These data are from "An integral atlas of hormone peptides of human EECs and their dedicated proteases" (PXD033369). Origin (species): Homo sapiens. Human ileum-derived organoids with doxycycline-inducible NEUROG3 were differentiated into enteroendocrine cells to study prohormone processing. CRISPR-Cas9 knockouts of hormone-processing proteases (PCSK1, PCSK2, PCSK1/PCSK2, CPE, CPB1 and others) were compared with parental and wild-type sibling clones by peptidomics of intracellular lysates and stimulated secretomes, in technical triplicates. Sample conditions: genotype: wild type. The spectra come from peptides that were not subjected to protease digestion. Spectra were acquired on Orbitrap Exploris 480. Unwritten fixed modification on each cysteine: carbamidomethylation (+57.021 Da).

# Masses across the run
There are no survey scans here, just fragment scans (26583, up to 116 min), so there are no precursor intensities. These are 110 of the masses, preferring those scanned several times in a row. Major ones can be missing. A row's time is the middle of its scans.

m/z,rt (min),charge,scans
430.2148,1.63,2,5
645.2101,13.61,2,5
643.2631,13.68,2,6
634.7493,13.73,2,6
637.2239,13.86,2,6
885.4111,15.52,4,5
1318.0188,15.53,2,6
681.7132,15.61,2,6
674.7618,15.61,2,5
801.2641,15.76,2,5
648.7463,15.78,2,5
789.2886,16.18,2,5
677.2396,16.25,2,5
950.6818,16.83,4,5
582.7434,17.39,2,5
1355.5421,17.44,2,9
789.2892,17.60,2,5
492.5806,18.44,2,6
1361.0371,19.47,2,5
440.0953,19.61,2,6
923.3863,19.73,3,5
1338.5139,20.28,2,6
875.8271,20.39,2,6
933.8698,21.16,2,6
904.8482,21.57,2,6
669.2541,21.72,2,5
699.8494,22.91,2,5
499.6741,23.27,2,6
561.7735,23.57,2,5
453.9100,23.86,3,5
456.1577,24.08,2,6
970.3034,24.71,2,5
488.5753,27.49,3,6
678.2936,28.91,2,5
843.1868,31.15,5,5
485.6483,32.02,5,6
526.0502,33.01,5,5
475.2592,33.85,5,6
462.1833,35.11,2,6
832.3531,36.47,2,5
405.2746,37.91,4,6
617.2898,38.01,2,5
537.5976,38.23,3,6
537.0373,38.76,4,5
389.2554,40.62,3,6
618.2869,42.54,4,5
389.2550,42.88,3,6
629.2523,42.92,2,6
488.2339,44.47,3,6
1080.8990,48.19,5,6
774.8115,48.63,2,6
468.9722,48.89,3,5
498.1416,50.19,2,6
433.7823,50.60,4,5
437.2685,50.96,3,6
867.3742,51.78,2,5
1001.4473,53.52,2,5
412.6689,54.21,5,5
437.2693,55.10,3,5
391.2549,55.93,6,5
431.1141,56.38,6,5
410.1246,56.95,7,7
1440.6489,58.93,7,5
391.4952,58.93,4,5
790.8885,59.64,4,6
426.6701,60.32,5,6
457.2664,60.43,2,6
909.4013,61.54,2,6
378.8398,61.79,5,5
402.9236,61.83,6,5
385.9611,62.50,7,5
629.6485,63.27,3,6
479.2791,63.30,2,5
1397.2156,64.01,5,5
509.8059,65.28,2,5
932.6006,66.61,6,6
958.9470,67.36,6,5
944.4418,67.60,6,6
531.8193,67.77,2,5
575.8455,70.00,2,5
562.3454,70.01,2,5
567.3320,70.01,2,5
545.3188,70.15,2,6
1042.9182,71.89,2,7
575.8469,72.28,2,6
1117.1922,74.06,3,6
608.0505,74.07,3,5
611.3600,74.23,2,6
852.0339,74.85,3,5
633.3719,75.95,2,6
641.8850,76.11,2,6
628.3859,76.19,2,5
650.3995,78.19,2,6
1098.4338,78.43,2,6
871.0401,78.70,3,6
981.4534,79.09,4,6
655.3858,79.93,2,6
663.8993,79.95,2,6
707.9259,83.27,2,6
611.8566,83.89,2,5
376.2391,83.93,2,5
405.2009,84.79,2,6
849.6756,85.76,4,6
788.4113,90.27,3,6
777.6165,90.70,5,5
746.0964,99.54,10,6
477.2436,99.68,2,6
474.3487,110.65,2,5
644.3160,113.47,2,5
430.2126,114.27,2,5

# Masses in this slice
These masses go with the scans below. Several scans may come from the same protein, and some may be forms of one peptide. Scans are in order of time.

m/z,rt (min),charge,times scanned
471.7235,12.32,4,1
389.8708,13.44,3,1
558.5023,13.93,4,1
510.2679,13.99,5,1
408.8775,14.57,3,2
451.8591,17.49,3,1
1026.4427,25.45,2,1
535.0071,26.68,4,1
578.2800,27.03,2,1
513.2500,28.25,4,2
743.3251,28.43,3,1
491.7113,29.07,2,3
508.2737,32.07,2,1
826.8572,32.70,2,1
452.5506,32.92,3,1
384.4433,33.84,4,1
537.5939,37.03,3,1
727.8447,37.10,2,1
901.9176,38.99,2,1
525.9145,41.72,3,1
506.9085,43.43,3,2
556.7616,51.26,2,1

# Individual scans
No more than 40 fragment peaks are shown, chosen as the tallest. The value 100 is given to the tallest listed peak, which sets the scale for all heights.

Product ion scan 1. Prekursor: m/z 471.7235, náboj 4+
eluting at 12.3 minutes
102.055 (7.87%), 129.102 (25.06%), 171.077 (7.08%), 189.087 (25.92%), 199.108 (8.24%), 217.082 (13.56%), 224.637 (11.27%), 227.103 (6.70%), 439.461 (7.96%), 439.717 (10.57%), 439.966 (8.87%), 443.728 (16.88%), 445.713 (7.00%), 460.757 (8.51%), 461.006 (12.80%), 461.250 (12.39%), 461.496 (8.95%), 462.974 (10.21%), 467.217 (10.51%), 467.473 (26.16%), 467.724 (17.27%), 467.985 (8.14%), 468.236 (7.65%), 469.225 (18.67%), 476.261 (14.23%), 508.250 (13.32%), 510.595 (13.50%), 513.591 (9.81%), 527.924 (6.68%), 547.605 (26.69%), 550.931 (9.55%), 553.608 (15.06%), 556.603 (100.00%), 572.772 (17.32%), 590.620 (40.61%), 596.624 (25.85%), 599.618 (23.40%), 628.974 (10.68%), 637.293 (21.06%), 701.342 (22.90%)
Possible identities: {"SESKRETEYGPCRRE": 0.60, "other": 0.40}
Identified fragments:
- y13+++, 556.60
- precursor-NH3++++, 467.47
- a2+, 189.09
- y14+++, 599.62
- y7++, 469.23
- precursor-NH3++++ iso1, 467.72
- b2+, 217.08
- precursor-H2O++++, 467.22
- imm(E), 102.06

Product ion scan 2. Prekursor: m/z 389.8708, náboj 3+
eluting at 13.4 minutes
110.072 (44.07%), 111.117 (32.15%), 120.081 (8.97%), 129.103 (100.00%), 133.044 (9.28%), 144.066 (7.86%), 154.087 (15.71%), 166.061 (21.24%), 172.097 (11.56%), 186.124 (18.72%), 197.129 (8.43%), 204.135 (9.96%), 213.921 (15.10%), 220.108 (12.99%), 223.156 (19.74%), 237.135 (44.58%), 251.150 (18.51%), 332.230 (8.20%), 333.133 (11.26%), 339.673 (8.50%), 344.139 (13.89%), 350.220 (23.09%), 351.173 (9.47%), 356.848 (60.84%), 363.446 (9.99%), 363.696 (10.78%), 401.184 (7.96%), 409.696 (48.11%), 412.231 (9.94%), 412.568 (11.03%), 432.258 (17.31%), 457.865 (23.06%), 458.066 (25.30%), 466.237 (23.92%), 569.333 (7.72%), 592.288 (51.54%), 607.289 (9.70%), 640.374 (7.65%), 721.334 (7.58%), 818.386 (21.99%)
Possible identities: {"VHIPNCDKKG": 0.99}
Identified fragments:
- y9+++, 356.85
- y7++, 409.70
- b2+, 237.14
- imm(H), 110.07
- y8++, 466.24
- b3+, 350.22
- y7+, 818.39
- y2-H2O+, 186.12
- y2+, 204.14
- y5+, 607.29
- imm(C(cam)), 133.04
- y3+, 332.23
- y7-NH3++, 401.18

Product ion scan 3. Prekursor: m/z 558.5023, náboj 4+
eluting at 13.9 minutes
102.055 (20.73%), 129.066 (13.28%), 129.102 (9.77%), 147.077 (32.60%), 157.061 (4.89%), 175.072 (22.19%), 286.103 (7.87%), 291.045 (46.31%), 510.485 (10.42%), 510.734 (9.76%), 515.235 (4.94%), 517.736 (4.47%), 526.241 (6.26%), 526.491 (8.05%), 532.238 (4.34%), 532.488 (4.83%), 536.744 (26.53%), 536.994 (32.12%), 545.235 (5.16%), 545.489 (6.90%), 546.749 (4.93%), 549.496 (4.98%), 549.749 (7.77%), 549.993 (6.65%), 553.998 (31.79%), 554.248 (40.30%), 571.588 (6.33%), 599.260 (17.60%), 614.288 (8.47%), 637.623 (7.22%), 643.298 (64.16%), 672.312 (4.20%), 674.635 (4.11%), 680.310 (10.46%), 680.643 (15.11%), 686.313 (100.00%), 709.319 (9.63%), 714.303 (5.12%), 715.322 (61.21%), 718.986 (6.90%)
Possible identities: {"SSESKRETEYGPCRREME": 0.90}
Identified fragments:
- y16+++, 686.31
- y15+++, 643.30
- y17+++, 715.32
- precursor-NH3++++, 554.25
- a2+, 147.08
- y17++++ iso1, 536.99
- precursor-H2O++++, 554.00
- y17++++, 536.74
- b2+, 175.07
- imm(E), 102.06
- y9++, 599.26
- y14+++, 614.29
- b3-H2O+, 286.10
- y13+++, 571.59
- y11++, 714.30
- b2-H2O+, 157.06

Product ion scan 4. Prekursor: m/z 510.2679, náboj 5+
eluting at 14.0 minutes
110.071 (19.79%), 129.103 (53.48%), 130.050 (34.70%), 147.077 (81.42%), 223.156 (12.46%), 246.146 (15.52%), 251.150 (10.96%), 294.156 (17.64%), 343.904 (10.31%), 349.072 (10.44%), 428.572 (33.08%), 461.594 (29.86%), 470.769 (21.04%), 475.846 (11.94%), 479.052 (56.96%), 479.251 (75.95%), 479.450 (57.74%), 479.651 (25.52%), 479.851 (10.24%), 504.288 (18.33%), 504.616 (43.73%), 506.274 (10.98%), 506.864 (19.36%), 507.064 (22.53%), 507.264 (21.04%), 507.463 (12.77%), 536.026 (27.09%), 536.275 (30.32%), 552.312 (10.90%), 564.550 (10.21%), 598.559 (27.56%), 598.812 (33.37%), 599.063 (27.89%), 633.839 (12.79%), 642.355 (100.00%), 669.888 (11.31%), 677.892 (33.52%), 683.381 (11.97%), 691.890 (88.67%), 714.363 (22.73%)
Possible identities: {"GVHIPNCDKKGFYKKKQCRPS": 0.60, "other": 0.40}
Identified fragments:
- y19^5 iso1, 479.25
- y19^5 iso2, 479.45
- y19^5, 479.05
- a2+, 129.10
- y19^5 iso3, 479.65
- y17+++, 714.36
- precursor-NH3^5 iso1, 507.06
- precursor-NH3^5 iso2, 507.26
- imm(H), 110.07
- precursor-NH3^5, 506.86
- b5+, 504.29
- b3+, 294.16
- precursor-NH3^5 iso3, 507.46
- y13+++, 552.31

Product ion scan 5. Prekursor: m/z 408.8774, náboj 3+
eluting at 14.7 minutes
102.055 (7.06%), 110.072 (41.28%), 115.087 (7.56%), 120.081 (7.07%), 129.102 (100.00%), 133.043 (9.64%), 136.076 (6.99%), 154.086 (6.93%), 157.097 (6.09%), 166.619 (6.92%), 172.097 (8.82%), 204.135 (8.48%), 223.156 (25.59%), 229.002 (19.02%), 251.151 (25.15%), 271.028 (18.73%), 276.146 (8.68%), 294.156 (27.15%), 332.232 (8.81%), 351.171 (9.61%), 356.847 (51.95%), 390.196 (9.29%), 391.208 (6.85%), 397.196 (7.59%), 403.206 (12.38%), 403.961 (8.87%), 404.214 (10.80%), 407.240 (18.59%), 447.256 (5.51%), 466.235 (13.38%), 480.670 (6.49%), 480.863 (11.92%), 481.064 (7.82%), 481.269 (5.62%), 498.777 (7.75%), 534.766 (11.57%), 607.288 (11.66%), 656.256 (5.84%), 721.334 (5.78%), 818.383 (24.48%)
Relative to scan 2, the neutral mass is about 57.02 Da heavier. Recurring here: scan 2's y2+, y3+, y5+, y7+, y8++ and y9+++. Shifted by that mass: that scan's b2+ to 294.16 (b3+ here), b3+ to 407.24 (b4+ here).
Possible identities: {"GVHIPNCDKKG": 0.99}
Identified fragments:
- a2+, 129.10
- y9+++, 356.85
- imm(H), 110.07
- b3+, 294.16
- internal HI-CO, 223.16
- internal HI, 251.15
- y7+, 818.38
- b4+, 407.24
- y8++, 466.24
- precursor-NH3+++, 403.21
- y5+, 607.29
- y9++, 534.77
- imm(C(cam)), 133.04
- y3+, 332.23
- b3-H2O+, 276.15
- y2+, 204.14
- y3++, 166.62
- b2+, 157.10
- y6+, 721.33
- y4+, 447.26

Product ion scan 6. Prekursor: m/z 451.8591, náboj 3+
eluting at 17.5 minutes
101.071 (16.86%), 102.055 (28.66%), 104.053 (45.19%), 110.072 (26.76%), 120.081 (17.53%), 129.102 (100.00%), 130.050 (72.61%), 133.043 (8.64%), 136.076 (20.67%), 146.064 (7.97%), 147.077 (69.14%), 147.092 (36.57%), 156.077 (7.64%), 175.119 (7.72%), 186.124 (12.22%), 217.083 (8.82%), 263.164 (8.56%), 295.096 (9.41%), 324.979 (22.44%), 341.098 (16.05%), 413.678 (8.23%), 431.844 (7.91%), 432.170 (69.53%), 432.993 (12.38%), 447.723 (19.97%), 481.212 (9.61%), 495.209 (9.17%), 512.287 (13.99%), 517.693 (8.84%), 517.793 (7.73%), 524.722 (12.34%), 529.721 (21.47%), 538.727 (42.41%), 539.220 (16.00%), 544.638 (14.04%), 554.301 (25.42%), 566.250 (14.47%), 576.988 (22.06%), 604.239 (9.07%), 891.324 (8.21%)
Possible identities: {"GKEDVHCYSMQ": 0.99}
Identified fragments:
- y1-NH3+, 130.05
- y1+, 147.08
- imm(M), 104.05
- b9++, 538.73
- imm(E), 102.06
- imm(H), 110.07
- b9-H2O++, 529.72
- imm(Y), 136.08
- imm(Q), 101.07
- b2+, 186.12
- b8++, 495.21
- b10++, 604.24
- imm(C(cam)), 133.04
- b7++, 413.68

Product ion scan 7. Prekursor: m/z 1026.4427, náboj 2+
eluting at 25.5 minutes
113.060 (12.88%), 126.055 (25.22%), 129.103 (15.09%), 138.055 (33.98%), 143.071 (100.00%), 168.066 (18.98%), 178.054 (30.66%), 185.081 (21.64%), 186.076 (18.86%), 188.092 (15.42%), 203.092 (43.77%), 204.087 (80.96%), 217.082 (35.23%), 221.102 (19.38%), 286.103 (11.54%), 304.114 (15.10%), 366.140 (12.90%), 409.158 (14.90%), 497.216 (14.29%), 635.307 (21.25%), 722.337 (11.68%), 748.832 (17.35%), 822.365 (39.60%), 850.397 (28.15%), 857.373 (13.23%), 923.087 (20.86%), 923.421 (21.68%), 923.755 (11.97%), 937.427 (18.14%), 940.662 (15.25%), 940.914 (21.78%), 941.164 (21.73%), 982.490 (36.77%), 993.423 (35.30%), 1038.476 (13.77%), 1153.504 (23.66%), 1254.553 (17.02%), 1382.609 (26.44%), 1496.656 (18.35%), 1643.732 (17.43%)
Possible identities: {"KVDYESQSTDTQNFSSES": 0.99}
Identified fragments:
- b14++, 822.37
- y2-H2O+, 217.08
- b7+, 850.40
- b12+, 1382.61
- b10+, 1153.50
- b5+, 635.31
- b13+, 1496.66
- b8+, 937.43
- b14+, 1643.73
- b13++, 748.83
- b11+, 1254.55
- y3-H2O+, 304.11
- y4+, 409.16
- b9+, 1038.48
- b15-NH3++, 857.37
- b6+, 722.34

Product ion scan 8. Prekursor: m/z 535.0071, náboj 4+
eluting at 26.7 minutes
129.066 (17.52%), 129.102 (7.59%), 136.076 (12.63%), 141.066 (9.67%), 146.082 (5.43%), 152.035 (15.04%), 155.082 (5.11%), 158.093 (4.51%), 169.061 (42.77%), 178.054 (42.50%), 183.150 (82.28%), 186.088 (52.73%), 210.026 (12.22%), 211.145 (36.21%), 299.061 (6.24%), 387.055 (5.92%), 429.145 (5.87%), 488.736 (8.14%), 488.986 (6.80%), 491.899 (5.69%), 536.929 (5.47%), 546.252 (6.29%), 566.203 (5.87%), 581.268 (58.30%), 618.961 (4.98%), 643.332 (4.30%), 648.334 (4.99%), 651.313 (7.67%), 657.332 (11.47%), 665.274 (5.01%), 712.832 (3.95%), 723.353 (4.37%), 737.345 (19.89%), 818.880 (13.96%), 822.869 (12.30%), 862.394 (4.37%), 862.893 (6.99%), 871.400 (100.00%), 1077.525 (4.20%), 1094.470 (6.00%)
Possible identities: {"GQPLPGYTTKGKEDVHCYS": 0.99}
Identified fragments:
- y15++, 871.40
- internal PL-CO, 183.15
- y15+++, 581.27
- b2+, 186.09
- b2-NH3+, 169.06
- internal PL, 211.15
- imm(Y), 136.08
- y14++, 822.87
- y17++++, 488.74
- y17+++, 651.31
- y15-NH3++, 862.89
- y17++++ iso1, 488.99
- y9+, 1094.47
- y3+, 429.15
- y4+, 566.20
- internal PG, 155.08
- y5+, 665.27
- internal PGYTTK, 648.33
- y16+++, 618.96
- a2+, 158.09
- y15-H2O++, 862.39
- y12++, 712.83

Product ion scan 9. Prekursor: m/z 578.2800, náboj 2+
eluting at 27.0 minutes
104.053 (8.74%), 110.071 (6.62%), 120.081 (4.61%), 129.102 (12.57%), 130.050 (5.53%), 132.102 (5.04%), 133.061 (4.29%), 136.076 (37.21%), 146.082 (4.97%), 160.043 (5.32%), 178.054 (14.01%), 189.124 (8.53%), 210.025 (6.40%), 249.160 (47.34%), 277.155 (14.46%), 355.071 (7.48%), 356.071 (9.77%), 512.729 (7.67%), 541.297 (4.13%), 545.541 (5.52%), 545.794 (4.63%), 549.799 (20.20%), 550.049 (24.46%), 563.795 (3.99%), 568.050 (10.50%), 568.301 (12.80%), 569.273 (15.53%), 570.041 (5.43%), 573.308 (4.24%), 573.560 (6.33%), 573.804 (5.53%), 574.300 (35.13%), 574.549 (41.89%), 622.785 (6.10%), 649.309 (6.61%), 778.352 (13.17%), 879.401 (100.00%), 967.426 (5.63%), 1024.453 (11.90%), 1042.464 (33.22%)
Possible identities: {"IYTERCGSGL": 0.99}
Identified fragments:
- y8+, 879.40
- a2+, 249.16
- imm(Y), 136.08
- y9+, 1042.46
- precursor-H2O++, 569.27
- b2+, 277.16
- y7+, 778.35
- b9+, 1024.45
- y2+, 189.12
- b9++, 512.73
- y6+, 649.31
- b8+, 967.43
- y1+, 132.10

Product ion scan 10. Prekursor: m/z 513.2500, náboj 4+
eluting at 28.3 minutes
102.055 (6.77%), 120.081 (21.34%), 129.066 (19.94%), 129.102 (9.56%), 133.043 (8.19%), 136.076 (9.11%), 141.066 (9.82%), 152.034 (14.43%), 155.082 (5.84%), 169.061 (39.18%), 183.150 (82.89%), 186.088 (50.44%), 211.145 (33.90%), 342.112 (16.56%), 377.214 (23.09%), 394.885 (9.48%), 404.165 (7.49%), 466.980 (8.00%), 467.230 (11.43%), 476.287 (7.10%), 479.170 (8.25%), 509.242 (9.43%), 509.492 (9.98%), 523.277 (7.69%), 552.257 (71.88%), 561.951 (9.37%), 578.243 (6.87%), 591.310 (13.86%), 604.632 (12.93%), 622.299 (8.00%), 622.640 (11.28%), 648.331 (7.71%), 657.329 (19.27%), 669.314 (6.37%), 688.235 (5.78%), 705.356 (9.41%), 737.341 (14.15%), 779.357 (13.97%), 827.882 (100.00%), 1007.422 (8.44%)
Compared with scan 8, the neutral mass is about 87.03 Da lighter. The peaks in common include scan 8's b2+. Moved by the same mass, divided by the ion's charge: scan 8's y3+ to 342.11 (y2+ here), y4+ to 479.17 (y3+ here), y5+ to 578.24 (y4+ here), y9+ to 1007.42 (y8+ here), y12++ to 669.31 (y11++ here).
Possible identities: {"GQPLPGYTTKGKEDVHCY": 0.90}
Identified fragments:
- y14++, 827.88
- internal PL-CO, 183.15
- y14+++, 552.26
- b2+, 186.09
- b2-NH3+, 169.06
- internal PL, 211.15
- y2+, 342.11
- y13++, 779.36
- y16++++ iso1, 467.23
- imm(Y), 136.08
- y8+, 1007.42
- y3+, 479.17
- imm(C(cam)), 133.04
- y16++++, 466.98
- y16+++, 622.30
- y4+, 578.24
- imm(E), 102.06
- y11++, 669.31
- internal PG, 155.08

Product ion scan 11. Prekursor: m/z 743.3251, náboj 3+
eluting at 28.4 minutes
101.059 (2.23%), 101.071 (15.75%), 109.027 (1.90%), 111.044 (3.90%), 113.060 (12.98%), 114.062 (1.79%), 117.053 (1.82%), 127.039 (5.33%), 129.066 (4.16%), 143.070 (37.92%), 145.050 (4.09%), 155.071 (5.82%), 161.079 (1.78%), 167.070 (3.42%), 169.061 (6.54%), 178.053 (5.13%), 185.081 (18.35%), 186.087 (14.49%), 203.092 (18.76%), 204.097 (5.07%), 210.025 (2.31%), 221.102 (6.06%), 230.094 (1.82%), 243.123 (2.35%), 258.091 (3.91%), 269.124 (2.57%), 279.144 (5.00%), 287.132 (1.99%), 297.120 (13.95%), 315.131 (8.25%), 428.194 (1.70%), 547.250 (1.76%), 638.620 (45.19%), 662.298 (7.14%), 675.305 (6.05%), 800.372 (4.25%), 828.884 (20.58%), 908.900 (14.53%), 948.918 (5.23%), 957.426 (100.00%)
Possible identities: {"EGQPCGIYTERCGSGLRCQ": 0.90}
Identified fragments:
- y16++, 957.43
- y16+++, 638.62
- y14++, 828.88
- imm(Q), 101.07
- y15++, 908.90
- internal GQ, 186.09
- b3-H2O+, 297.12
- b3+, 315.13
- y11++, 662.30
- b2-H2O+, 169.06
- y16-NH3++, 948.92
- y13++, 800.37
- y1-H2O+, 129.07
- internal PC, 258.09
- a3+, 287.13
- internal PC-CO, 230.09
- y9++, 547.25
- internal PCGI, 428.19

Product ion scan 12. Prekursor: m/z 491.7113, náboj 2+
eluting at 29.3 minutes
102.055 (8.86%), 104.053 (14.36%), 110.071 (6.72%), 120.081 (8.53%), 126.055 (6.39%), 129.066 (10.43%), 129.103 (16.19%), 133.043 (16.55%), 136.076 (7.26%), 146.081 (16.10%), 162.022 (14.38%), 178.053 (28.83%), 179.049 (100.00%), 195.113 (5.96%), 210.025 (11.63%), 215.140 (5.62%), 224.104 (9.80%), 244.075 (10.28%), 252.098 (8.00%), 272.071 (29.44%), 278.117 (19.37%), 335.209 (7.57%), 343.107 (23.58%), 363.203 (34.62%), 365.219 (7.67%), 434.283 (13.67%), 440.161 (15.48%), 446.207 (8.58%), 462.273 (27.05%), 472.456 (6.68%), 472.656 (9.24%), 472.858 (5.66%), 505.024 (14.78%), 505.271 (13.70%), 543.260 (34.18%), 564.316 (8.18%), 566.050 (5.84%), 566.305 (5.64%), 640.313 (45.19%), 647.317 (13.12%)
Possible identities: {"[Gln->pyro-Glu]-QCAPPPAVC": 0.99}
Identified fragments:
- y1+, 179.05
- y6+, 640.31
- internal APPP, 363.20
- y5+, 543.26
- b2+, 272.07
- internal PPPAV, 462.27
- b3+, 343.11
- y2+, 278.12
- imm(C(cam)), 133.04
- b4+, 440.16
- a2+, 244.08
- y4+, 446.21
- internal PPAV, 365.22
- internal PP, 195.11

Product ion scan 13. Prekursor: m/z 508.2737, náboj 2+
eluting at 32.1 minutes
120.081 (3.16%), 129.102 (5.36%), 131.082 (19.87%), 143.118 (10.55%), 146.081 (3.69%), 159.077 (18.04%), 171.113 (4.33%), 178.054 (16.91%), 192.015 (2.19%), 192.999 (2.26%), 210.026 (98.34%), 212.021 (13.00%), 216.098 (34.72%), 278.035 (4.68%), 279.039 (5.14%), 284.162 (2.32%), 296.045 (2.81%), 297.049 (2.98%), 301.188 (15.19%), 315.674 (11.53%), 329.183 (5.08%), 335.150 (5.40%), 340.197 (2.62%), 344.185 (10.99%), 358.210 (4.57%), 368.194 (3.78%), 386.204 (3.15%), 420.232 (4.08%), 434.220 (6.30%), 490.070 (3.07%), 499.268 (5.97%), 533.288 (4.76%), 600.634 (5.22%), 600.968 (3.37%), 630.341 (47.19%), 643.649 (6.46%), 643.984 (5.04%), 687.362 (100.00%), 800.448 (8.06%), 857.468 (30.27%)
Possible identities: {"SAGLGPVVRC": 0.99}
Identified fragments:
- y6+, 687.36
- y5+, 630.34
- b3+, 216.10
- y8+, 857.47
- a2+, 131.08
- b2+, 159.08
- a4+, 301.19
- y5++, 315.67
- y6++, 344.19
- internal GL-CO, 143.12
- y7+, 800.45
- y3+, 434.22
- precursor-H2O++, 499.27
- y2+, 335.15
- b4+, 329.18
- y4+, 533.29
- a5+, 358.21
- internal GL, 171.11
- b5-H2O+, 368.19
- b5+, 386.20

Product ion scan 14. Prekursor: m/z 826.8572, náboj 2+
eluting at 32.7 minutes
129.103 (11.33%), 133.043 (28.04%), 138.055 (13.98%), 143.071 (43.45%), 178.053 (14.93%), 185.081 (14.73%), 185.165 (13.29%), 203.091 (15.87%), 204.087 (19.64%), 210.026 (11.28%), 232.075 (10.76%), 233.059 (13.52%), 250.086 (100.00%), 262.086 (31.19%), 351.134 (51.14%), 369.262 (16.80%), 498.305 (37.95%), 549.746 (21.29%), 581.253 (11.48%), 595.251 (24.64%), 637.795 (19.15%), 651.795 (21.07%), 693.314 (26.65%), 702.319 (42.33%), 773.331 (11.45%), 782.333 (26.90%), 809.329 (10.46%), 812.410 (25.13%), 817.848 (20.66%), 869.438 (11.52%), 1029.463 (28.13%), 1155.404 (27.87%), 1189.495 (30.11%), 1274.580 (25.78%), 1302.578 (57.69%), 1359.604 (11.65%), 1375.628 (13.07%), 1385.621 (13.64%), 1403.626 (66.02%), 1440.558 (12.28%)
Possible identities: {"LVREPGCGCCLTCA": 0.99}
Identified fragments:
- y2+, 250.09
- b12+, 1403.63
- b11+, 1302.58
- y3+, 351.13
- b12++, 702.32
- b4+, 498.31
- internal TC, 262.09
- b10+, 1189.50
- b9+, 1029.46
- imm(C(cam)), 133.04
- y10+, 1155.40
- b13++, 782.33
- b12-H2O++, 693.31
- a11+, 1274.58
- b7+, 812.41
- b10++, 595.25
- b11++, 651.80
- precursor-H2O++, 817.85
- b3+, 369.26
- b12-H2O+, 1385.62
- a2+, 185.17
- a12+, 1375.63
- y12+, 1440.56
- b8+, 869.44
- b13-H2O++, 773.33
- y2-H2O+, 232.08

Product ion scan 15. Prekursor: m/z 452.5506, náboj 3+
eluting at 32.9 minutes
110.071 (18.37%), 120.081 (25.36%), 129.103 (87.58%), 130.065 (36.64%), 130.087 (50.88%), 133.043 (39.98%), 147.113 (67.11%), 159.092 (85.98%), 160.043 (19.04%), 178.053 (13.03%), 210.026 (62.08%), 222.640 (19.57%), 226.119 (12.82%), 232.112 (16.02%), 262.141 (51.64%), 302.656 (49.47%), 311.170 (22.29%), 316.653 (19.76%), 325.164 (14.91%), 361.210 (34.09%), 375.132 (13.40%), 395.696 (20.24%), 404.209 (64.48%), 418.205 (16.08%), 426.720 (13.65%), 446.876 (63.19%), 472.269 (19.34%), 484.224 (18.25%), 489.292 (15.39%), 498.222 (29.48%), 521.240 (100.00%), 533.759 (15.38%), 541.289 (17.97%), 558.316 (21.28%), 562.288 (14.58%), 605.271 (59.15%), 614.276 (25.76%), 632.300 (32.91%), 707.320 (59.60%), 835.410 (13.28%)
Possible identities: {"KRGFCWCVDK": 0.99}
Identified fragments:
- y4+, 521.24
- y1-H2O+, 129.10
- imm(W), 159.09
- y1+, 147.11
- precursor-NH3+++, 446.88
- y5+, 707.32
- b9++, 605.27
- y2+, 262.14
- y1-NH3+, 130.09
- imm(C(cam)), 133.04
- y3+, 361.21
- b5-NH3+, 632.30
- b7++, 498.22
- y9++, 614.28
- imm(F), 120.08
- b5-NH3++, 316.65
- b4-NH3+, 472.27
- b6++, 418.21
- b4+, 489.29
- b5++, 325.16
- internal CVD, 375.13
- b6+, 835.41

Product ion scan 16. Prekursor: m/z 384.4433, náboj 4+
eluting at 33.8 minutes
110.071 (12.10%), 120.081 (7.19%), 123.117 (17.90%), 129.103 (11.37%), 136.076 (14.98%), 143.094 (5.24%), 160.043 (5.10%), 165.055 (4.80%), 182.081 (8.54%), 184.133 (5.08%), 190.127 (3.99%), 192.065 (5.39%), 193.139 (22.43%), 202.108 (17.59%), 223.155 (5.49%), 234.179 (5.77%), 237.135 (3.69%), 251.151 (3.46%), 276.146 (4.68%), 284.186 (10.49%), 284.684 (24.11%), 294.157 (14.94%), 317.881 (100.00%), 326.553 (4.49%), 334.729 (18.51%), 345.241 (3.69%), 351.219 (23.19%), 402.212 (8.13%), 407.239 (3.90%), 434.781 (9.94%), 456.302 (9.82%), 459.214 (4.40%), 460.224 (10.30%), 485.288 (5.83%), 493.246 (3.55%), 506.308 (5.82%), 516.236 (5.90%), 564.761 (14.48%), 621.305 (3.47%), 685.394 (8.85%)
Compared with scan 5, the neutral mass is about 310.13 Da heavier. The peaks in common include scan 5's b3+ and b4+. Shifted by that mass, divided by the ion's charge: that scan's y8++ to 621.31 (y10++ here), y9+++ to 460.22 (y11+++ here).
Possible identities: {"GVHIPNCDKKGFY": 0.99}
Identified fragments:
- imm(Y), 136.08
- b3+, 294.16
- y9++, 564.76
- imm(H), 110.07
- a2+, 129.10
- y11+++, 460.22
- y1+, 182.08
- imm(F), 120.08
- y8++, 516.24
- b3-H2O+, 276.15
- y7++, 459.21
- b4+, 407.24
- y12+++, 493.25
- y10++, 621.31

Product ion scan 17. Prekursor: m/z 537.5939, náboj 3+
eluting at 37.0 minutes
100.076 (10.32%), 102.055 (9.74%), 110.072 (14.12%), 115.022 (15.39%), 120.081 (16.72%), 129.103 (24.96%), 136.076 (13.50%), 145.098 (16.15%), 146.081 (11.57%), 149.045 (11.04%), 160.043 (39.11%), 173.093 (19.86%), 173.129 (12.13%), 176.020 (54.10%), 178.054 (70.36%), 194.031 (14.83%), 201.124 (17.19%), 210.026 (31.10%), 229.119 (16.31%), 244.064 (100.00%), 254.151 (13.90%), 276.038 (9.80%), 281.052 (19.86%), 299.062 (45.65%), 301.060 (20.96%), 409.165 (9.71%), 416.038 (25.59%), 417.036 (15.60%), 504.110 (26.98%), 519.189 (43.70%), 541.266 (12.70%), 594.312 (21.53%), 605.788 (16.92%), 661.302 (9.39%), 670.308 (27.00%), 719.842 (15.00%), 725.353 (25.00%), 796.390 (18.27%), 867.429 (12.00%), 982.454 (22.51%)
Possible identities: {"ATVEEVDAAMNARPH": 0.99}
Identified fragments:
- y12++, 670.31
- y6+, 725.35
- y9+, 982.45
- y5+, 594.31
- b2+, 173.09
- y7+, 796.39
- y11++, 605.79
- a2+, 145.10
- y13++, 719.84
- imm(H), 110.07
- b3-H2O+, 254.15
- y10++, 541.27
- y8+, 867.43
- imm(E), 102.06
- y12-H2O++, 661.30

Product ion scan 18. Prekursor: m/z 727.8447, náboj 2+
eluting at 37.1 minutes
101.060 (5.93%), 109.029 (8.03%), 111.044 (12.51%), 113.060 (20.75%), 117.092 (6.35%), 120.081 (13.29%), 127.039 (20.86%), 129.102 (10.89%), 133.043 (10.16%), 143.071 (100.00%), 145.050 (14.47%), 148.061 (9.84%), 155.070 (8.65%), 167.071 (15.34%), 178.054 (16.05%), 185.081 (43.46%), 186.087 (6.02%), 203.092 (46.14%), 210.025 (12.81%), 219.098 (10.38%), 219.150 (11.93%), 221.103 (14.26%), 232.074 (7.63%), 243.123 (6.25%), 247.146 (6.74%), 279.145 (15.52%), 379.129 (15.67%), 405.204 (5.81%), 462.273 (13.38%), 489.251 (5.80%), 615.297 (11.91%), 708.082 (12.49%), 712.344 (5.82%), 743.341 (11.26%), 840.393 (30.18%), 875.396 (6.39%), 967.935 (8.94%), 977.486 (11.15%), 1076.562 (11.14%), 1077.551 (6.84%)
Possible identities: {"ALAQCAPPPAVCAE": 0.90}
Identified fragments:
- y8+, 840.39
- y3+, 379.13
- b6+, 615.30
- y7+, 743.34
- b10+, 977.49
- b11+, 1076.56
- y2+, 219.10
- imm(C(cam)), 133.04
- y1+, 148.06
- b7+, 712.34

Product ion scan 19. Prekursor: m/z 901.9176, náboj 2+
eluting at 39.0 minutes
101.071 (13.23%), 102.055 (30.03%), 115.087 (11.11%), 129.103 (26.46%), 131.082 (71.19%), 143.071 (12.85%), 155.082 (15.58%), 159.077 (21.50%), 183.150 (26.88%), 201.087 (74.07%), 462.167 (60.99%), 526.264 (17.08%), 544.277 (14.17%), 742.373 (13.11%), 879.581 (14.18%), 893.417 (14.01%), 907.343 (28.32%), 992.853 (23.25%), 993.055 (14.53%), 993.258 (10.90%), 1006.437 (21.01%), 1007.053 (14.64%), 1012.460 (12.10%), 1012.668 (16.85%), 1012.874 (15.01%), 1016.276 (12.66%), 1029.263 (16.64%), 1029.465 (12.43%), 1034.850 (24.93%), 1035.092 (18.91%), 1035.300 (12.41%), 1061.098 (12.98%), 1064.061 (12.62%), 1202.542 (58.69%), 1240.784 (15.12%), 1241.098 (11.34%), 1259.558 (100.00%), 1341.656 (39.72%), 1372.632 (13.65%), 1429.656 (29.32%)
Possible identities: {"GASSAGLGPVVRCEPCDA": 0.90}
Identified fragments:
- y11+, 1259.56
- y4+, 462.17
- y10+, 1202.54
- b14+, 1341.66
- imm(E), 102.06
- y13+, 1429.66
- y7+, 907.34
- b7-H2O+, 526.26
- b7+, 544.28
- y12+, 1372.63
- a2+, 101.07

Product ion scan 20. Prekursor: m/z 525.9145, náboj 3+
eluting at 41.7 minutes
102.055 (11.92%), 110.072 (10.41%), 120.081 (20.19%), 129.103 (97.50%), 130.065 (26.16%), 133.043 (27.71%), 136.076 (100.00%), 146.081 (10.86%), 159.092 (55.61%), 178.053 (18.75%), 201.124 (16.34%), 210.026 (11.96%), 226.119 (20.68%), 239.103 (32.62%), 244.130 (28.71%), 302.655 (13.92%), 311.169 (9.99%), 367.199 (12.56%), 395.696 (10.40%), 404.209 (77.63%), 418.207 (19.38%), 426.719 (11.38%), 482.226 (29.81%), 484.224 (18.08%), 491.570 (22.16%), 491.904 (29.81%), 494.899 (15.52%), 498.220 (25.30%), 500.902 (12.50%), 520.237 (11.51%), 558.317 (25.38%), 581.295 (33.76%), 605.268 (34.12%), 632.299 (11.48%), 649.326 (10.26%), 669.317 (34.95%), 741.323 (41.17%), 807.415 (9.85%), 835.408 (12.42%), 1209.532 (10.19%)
Compared with scan 15, this peptide measures about 220.09 Da heavier. The peaks in common include scan 15's b6+, b6++, b7++ and b9++. Shifted by that mass: that scan's y1+ to 367.20 (y3+ here), y2+ to 482.23 (y4+ here), y3+ to 581.30 (y5+ here), y4+ to 741.32 (y6+ here).
Possible identities: {"KRGFCWCVDKYG": 0.99}
Identified fragments:
- imm(Y), 136.08
- imm(W), 159.09
- y6+, 741.32
- b10++, 669.32
- b9++, 605.27
- y5+, 581.30
- y2+, 239.10
- y4+, 482.23
- internal DK, 244.13
- imm(C(cam)), 133.04
- b7++, 498.22
- imm(F), 120.08
- b6++, 418.21
- y3+, 367.20
- b6+, 835.41
- precursor-NH3+++, 520.24
- b5-NH3+, 632.30
- b5+, 649.33
- b9+, 1209.53
- a6+, 807.42

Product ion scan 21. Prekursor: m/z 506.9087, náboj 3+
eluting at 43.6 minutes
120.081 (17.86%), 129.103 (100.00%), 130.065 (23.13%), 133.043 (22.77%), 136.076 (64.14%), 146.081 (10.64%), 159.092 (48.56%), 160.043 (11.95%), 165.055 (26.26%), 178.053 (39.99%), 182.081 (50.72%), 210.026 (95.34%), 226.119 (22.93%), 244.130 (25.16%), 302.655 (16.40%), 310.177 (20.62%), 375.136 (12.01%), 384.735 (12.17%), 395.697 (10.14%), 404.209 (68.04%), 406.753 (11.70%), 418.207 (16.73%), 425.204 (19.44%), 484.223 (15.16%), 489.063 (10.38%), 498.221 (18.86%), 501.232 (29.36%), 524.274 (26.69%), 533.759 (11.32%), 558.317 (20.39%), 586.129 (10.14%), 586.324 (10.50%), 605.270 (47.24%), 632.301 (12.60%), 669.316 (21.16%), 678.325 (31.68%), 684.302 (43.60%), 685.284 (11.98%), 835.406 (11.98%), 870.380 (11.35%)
Against scan 20, this peptide measures about 57.02 Da lighter. Recurring here: scan 20's b6+, b6++, b7++, b9++ and b10++. Shifted by that mass: that scan's y2+ to 182.08 (y1+ here), y3+ to 310.18 (y2+ here), y4+ to 425.20 (y3+ here), y5+ to 524.27 (y4+ here), y6+ to 684.30 (y5+ here).
Possible identities: {"KRGFCWCVDKY": 0.99}
Identified fragments:
- imm(Y), 136.08
- y1+, 182.08
- imm(W), 159.09
- b9++, 605.27
- y5+, 684.30
- precursor-NH3+++, 501.23
- y4+, 524.27
- internal DK, 244.13
- imm(C(cam)), 133.04
- b10++, 669.32
- y2+, 310.18
- y3+, 425.20
- b7++, 498.22
- imm(F), 120.08
- b6++, 418.21
- b5-NH3+, 632.30
- internal CVD, 375.14
- b6+, 835.41
- y6+, 870.38

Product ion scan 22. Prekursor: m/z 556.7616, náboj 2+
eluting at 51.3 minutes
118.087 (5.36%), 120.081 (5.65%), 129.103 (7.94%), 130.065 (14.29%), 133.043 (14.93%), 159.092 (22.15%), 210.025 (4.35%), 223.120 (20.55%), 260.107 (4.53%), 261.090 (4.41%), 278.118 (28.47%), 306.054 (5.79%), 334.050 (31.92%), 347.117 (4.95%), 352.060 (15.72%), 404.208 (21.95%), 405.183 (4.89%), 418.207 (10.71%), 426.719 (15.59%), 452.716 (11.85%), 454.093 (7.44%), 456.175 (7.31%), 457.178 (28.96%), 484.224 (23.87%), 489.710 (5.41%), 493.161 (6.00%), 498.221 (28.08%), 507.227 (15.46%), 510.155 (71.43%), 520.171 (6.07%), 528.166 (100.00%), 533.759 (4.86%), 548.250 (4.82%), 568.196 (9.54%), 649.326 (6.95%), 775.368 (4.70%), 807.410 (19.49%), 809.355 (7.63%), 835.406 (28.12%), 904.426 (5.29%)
Compared with scan 15, the neutral mass is about 243.12 Da lighter. The peaks in common include scan 15's b6+, b6++ and b7++. Moved by the same mass: scan 15's y3+ to 118.09 (y1+ here), y4+ to 278.12 (y2+ here).
Possible identities: {"KRGFCWCV": 0.90}
Identified fragments:
- y2+, 278.12
- b6+, 835.41
- b7++, 498.22
- imm(W), 159.09
- a6+, 807.41
- imm(C(cam)), 133.04
- b6++, 418.21
- b5+, 649.33
- imm(F), 120.08
- b7-NH3++, 489.71
- y1+, 118.09
- precursor-NH3++, 548.25
- y2-H2O+, 260.11

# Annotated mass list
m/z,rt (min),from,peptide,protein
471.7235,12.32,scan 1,SESKRETEYGPCRRE (uncertain),"IGFBP3, if the peptide is right"
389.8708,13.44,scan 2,VHIPNCDKKG,IGFBP3
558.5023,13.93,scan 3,SSESKRETEYGPCRREME,IGFBP3
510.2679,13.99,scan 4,GVHIPNCDKKGFYKKKQCRPS (uncertain),"IGFBP3, if the peptide is right"
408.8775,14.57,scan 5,GVHIPNCDKKG,IGFBP3
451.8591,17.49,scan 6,GKEDVHCYSMQ,IGFBP3
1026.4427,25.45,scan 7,KVDYESQSTDTQNFSSES,IGFBP3
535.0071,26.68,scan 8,GQPLPGYTTKGKEDVHCYS,IGFBP3
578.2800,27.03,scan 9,IYTERCGSGL,IGFBP3
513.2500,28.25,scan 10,GQPLPGYTTKGKEDVHCY,IGFBP3
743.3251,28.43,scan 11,EGQPCGIYTERCGSGLRCQ,IGFBP3
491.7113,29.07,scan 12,[Gln->pyro-Glu]-QCAPPPAVC,IGFBP3
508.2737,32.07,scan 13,SAGLGPVVRC,IGFBP3
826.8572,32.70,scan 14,LVREPGCGCCLTCA,IGFBP3
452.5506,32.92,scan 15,KRGFCWCVDK,IGFBP3
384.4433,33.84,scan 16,GVHIPNCDKKGFY,IGFBP3
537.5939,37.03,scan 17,ATVEEVDAAMNARPH,HNRNPA1 (or a close relative)
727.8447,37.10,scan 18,ALAQCAPPPAVCAE,IGFBP3
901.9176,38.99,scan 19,GASSAGLGPVVRCEPCDA,IGFBP3
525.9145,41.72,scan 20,KRGFCWCVDKYG,IGFBP3
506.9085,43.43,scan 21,KRGFCWCVDKY,IGFBP3
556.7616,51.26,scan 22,KRGFCWCV,IGFBP3

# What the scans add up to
- Scans 2, 3, 5, 6, 7, 8, 9, 10, 11, 12, 13, 14, 15, 16, 18, 19, 20, 21 and 22: 19 peptides of Insulin-like growth factor-binding protein 3 (IGFBP3, P17936). These scans cover residues 28-45, 47-74, 77-95, 187-218, 234-246 and 258-289 of its 291 residues. Scans 1 and 4 may belong here too.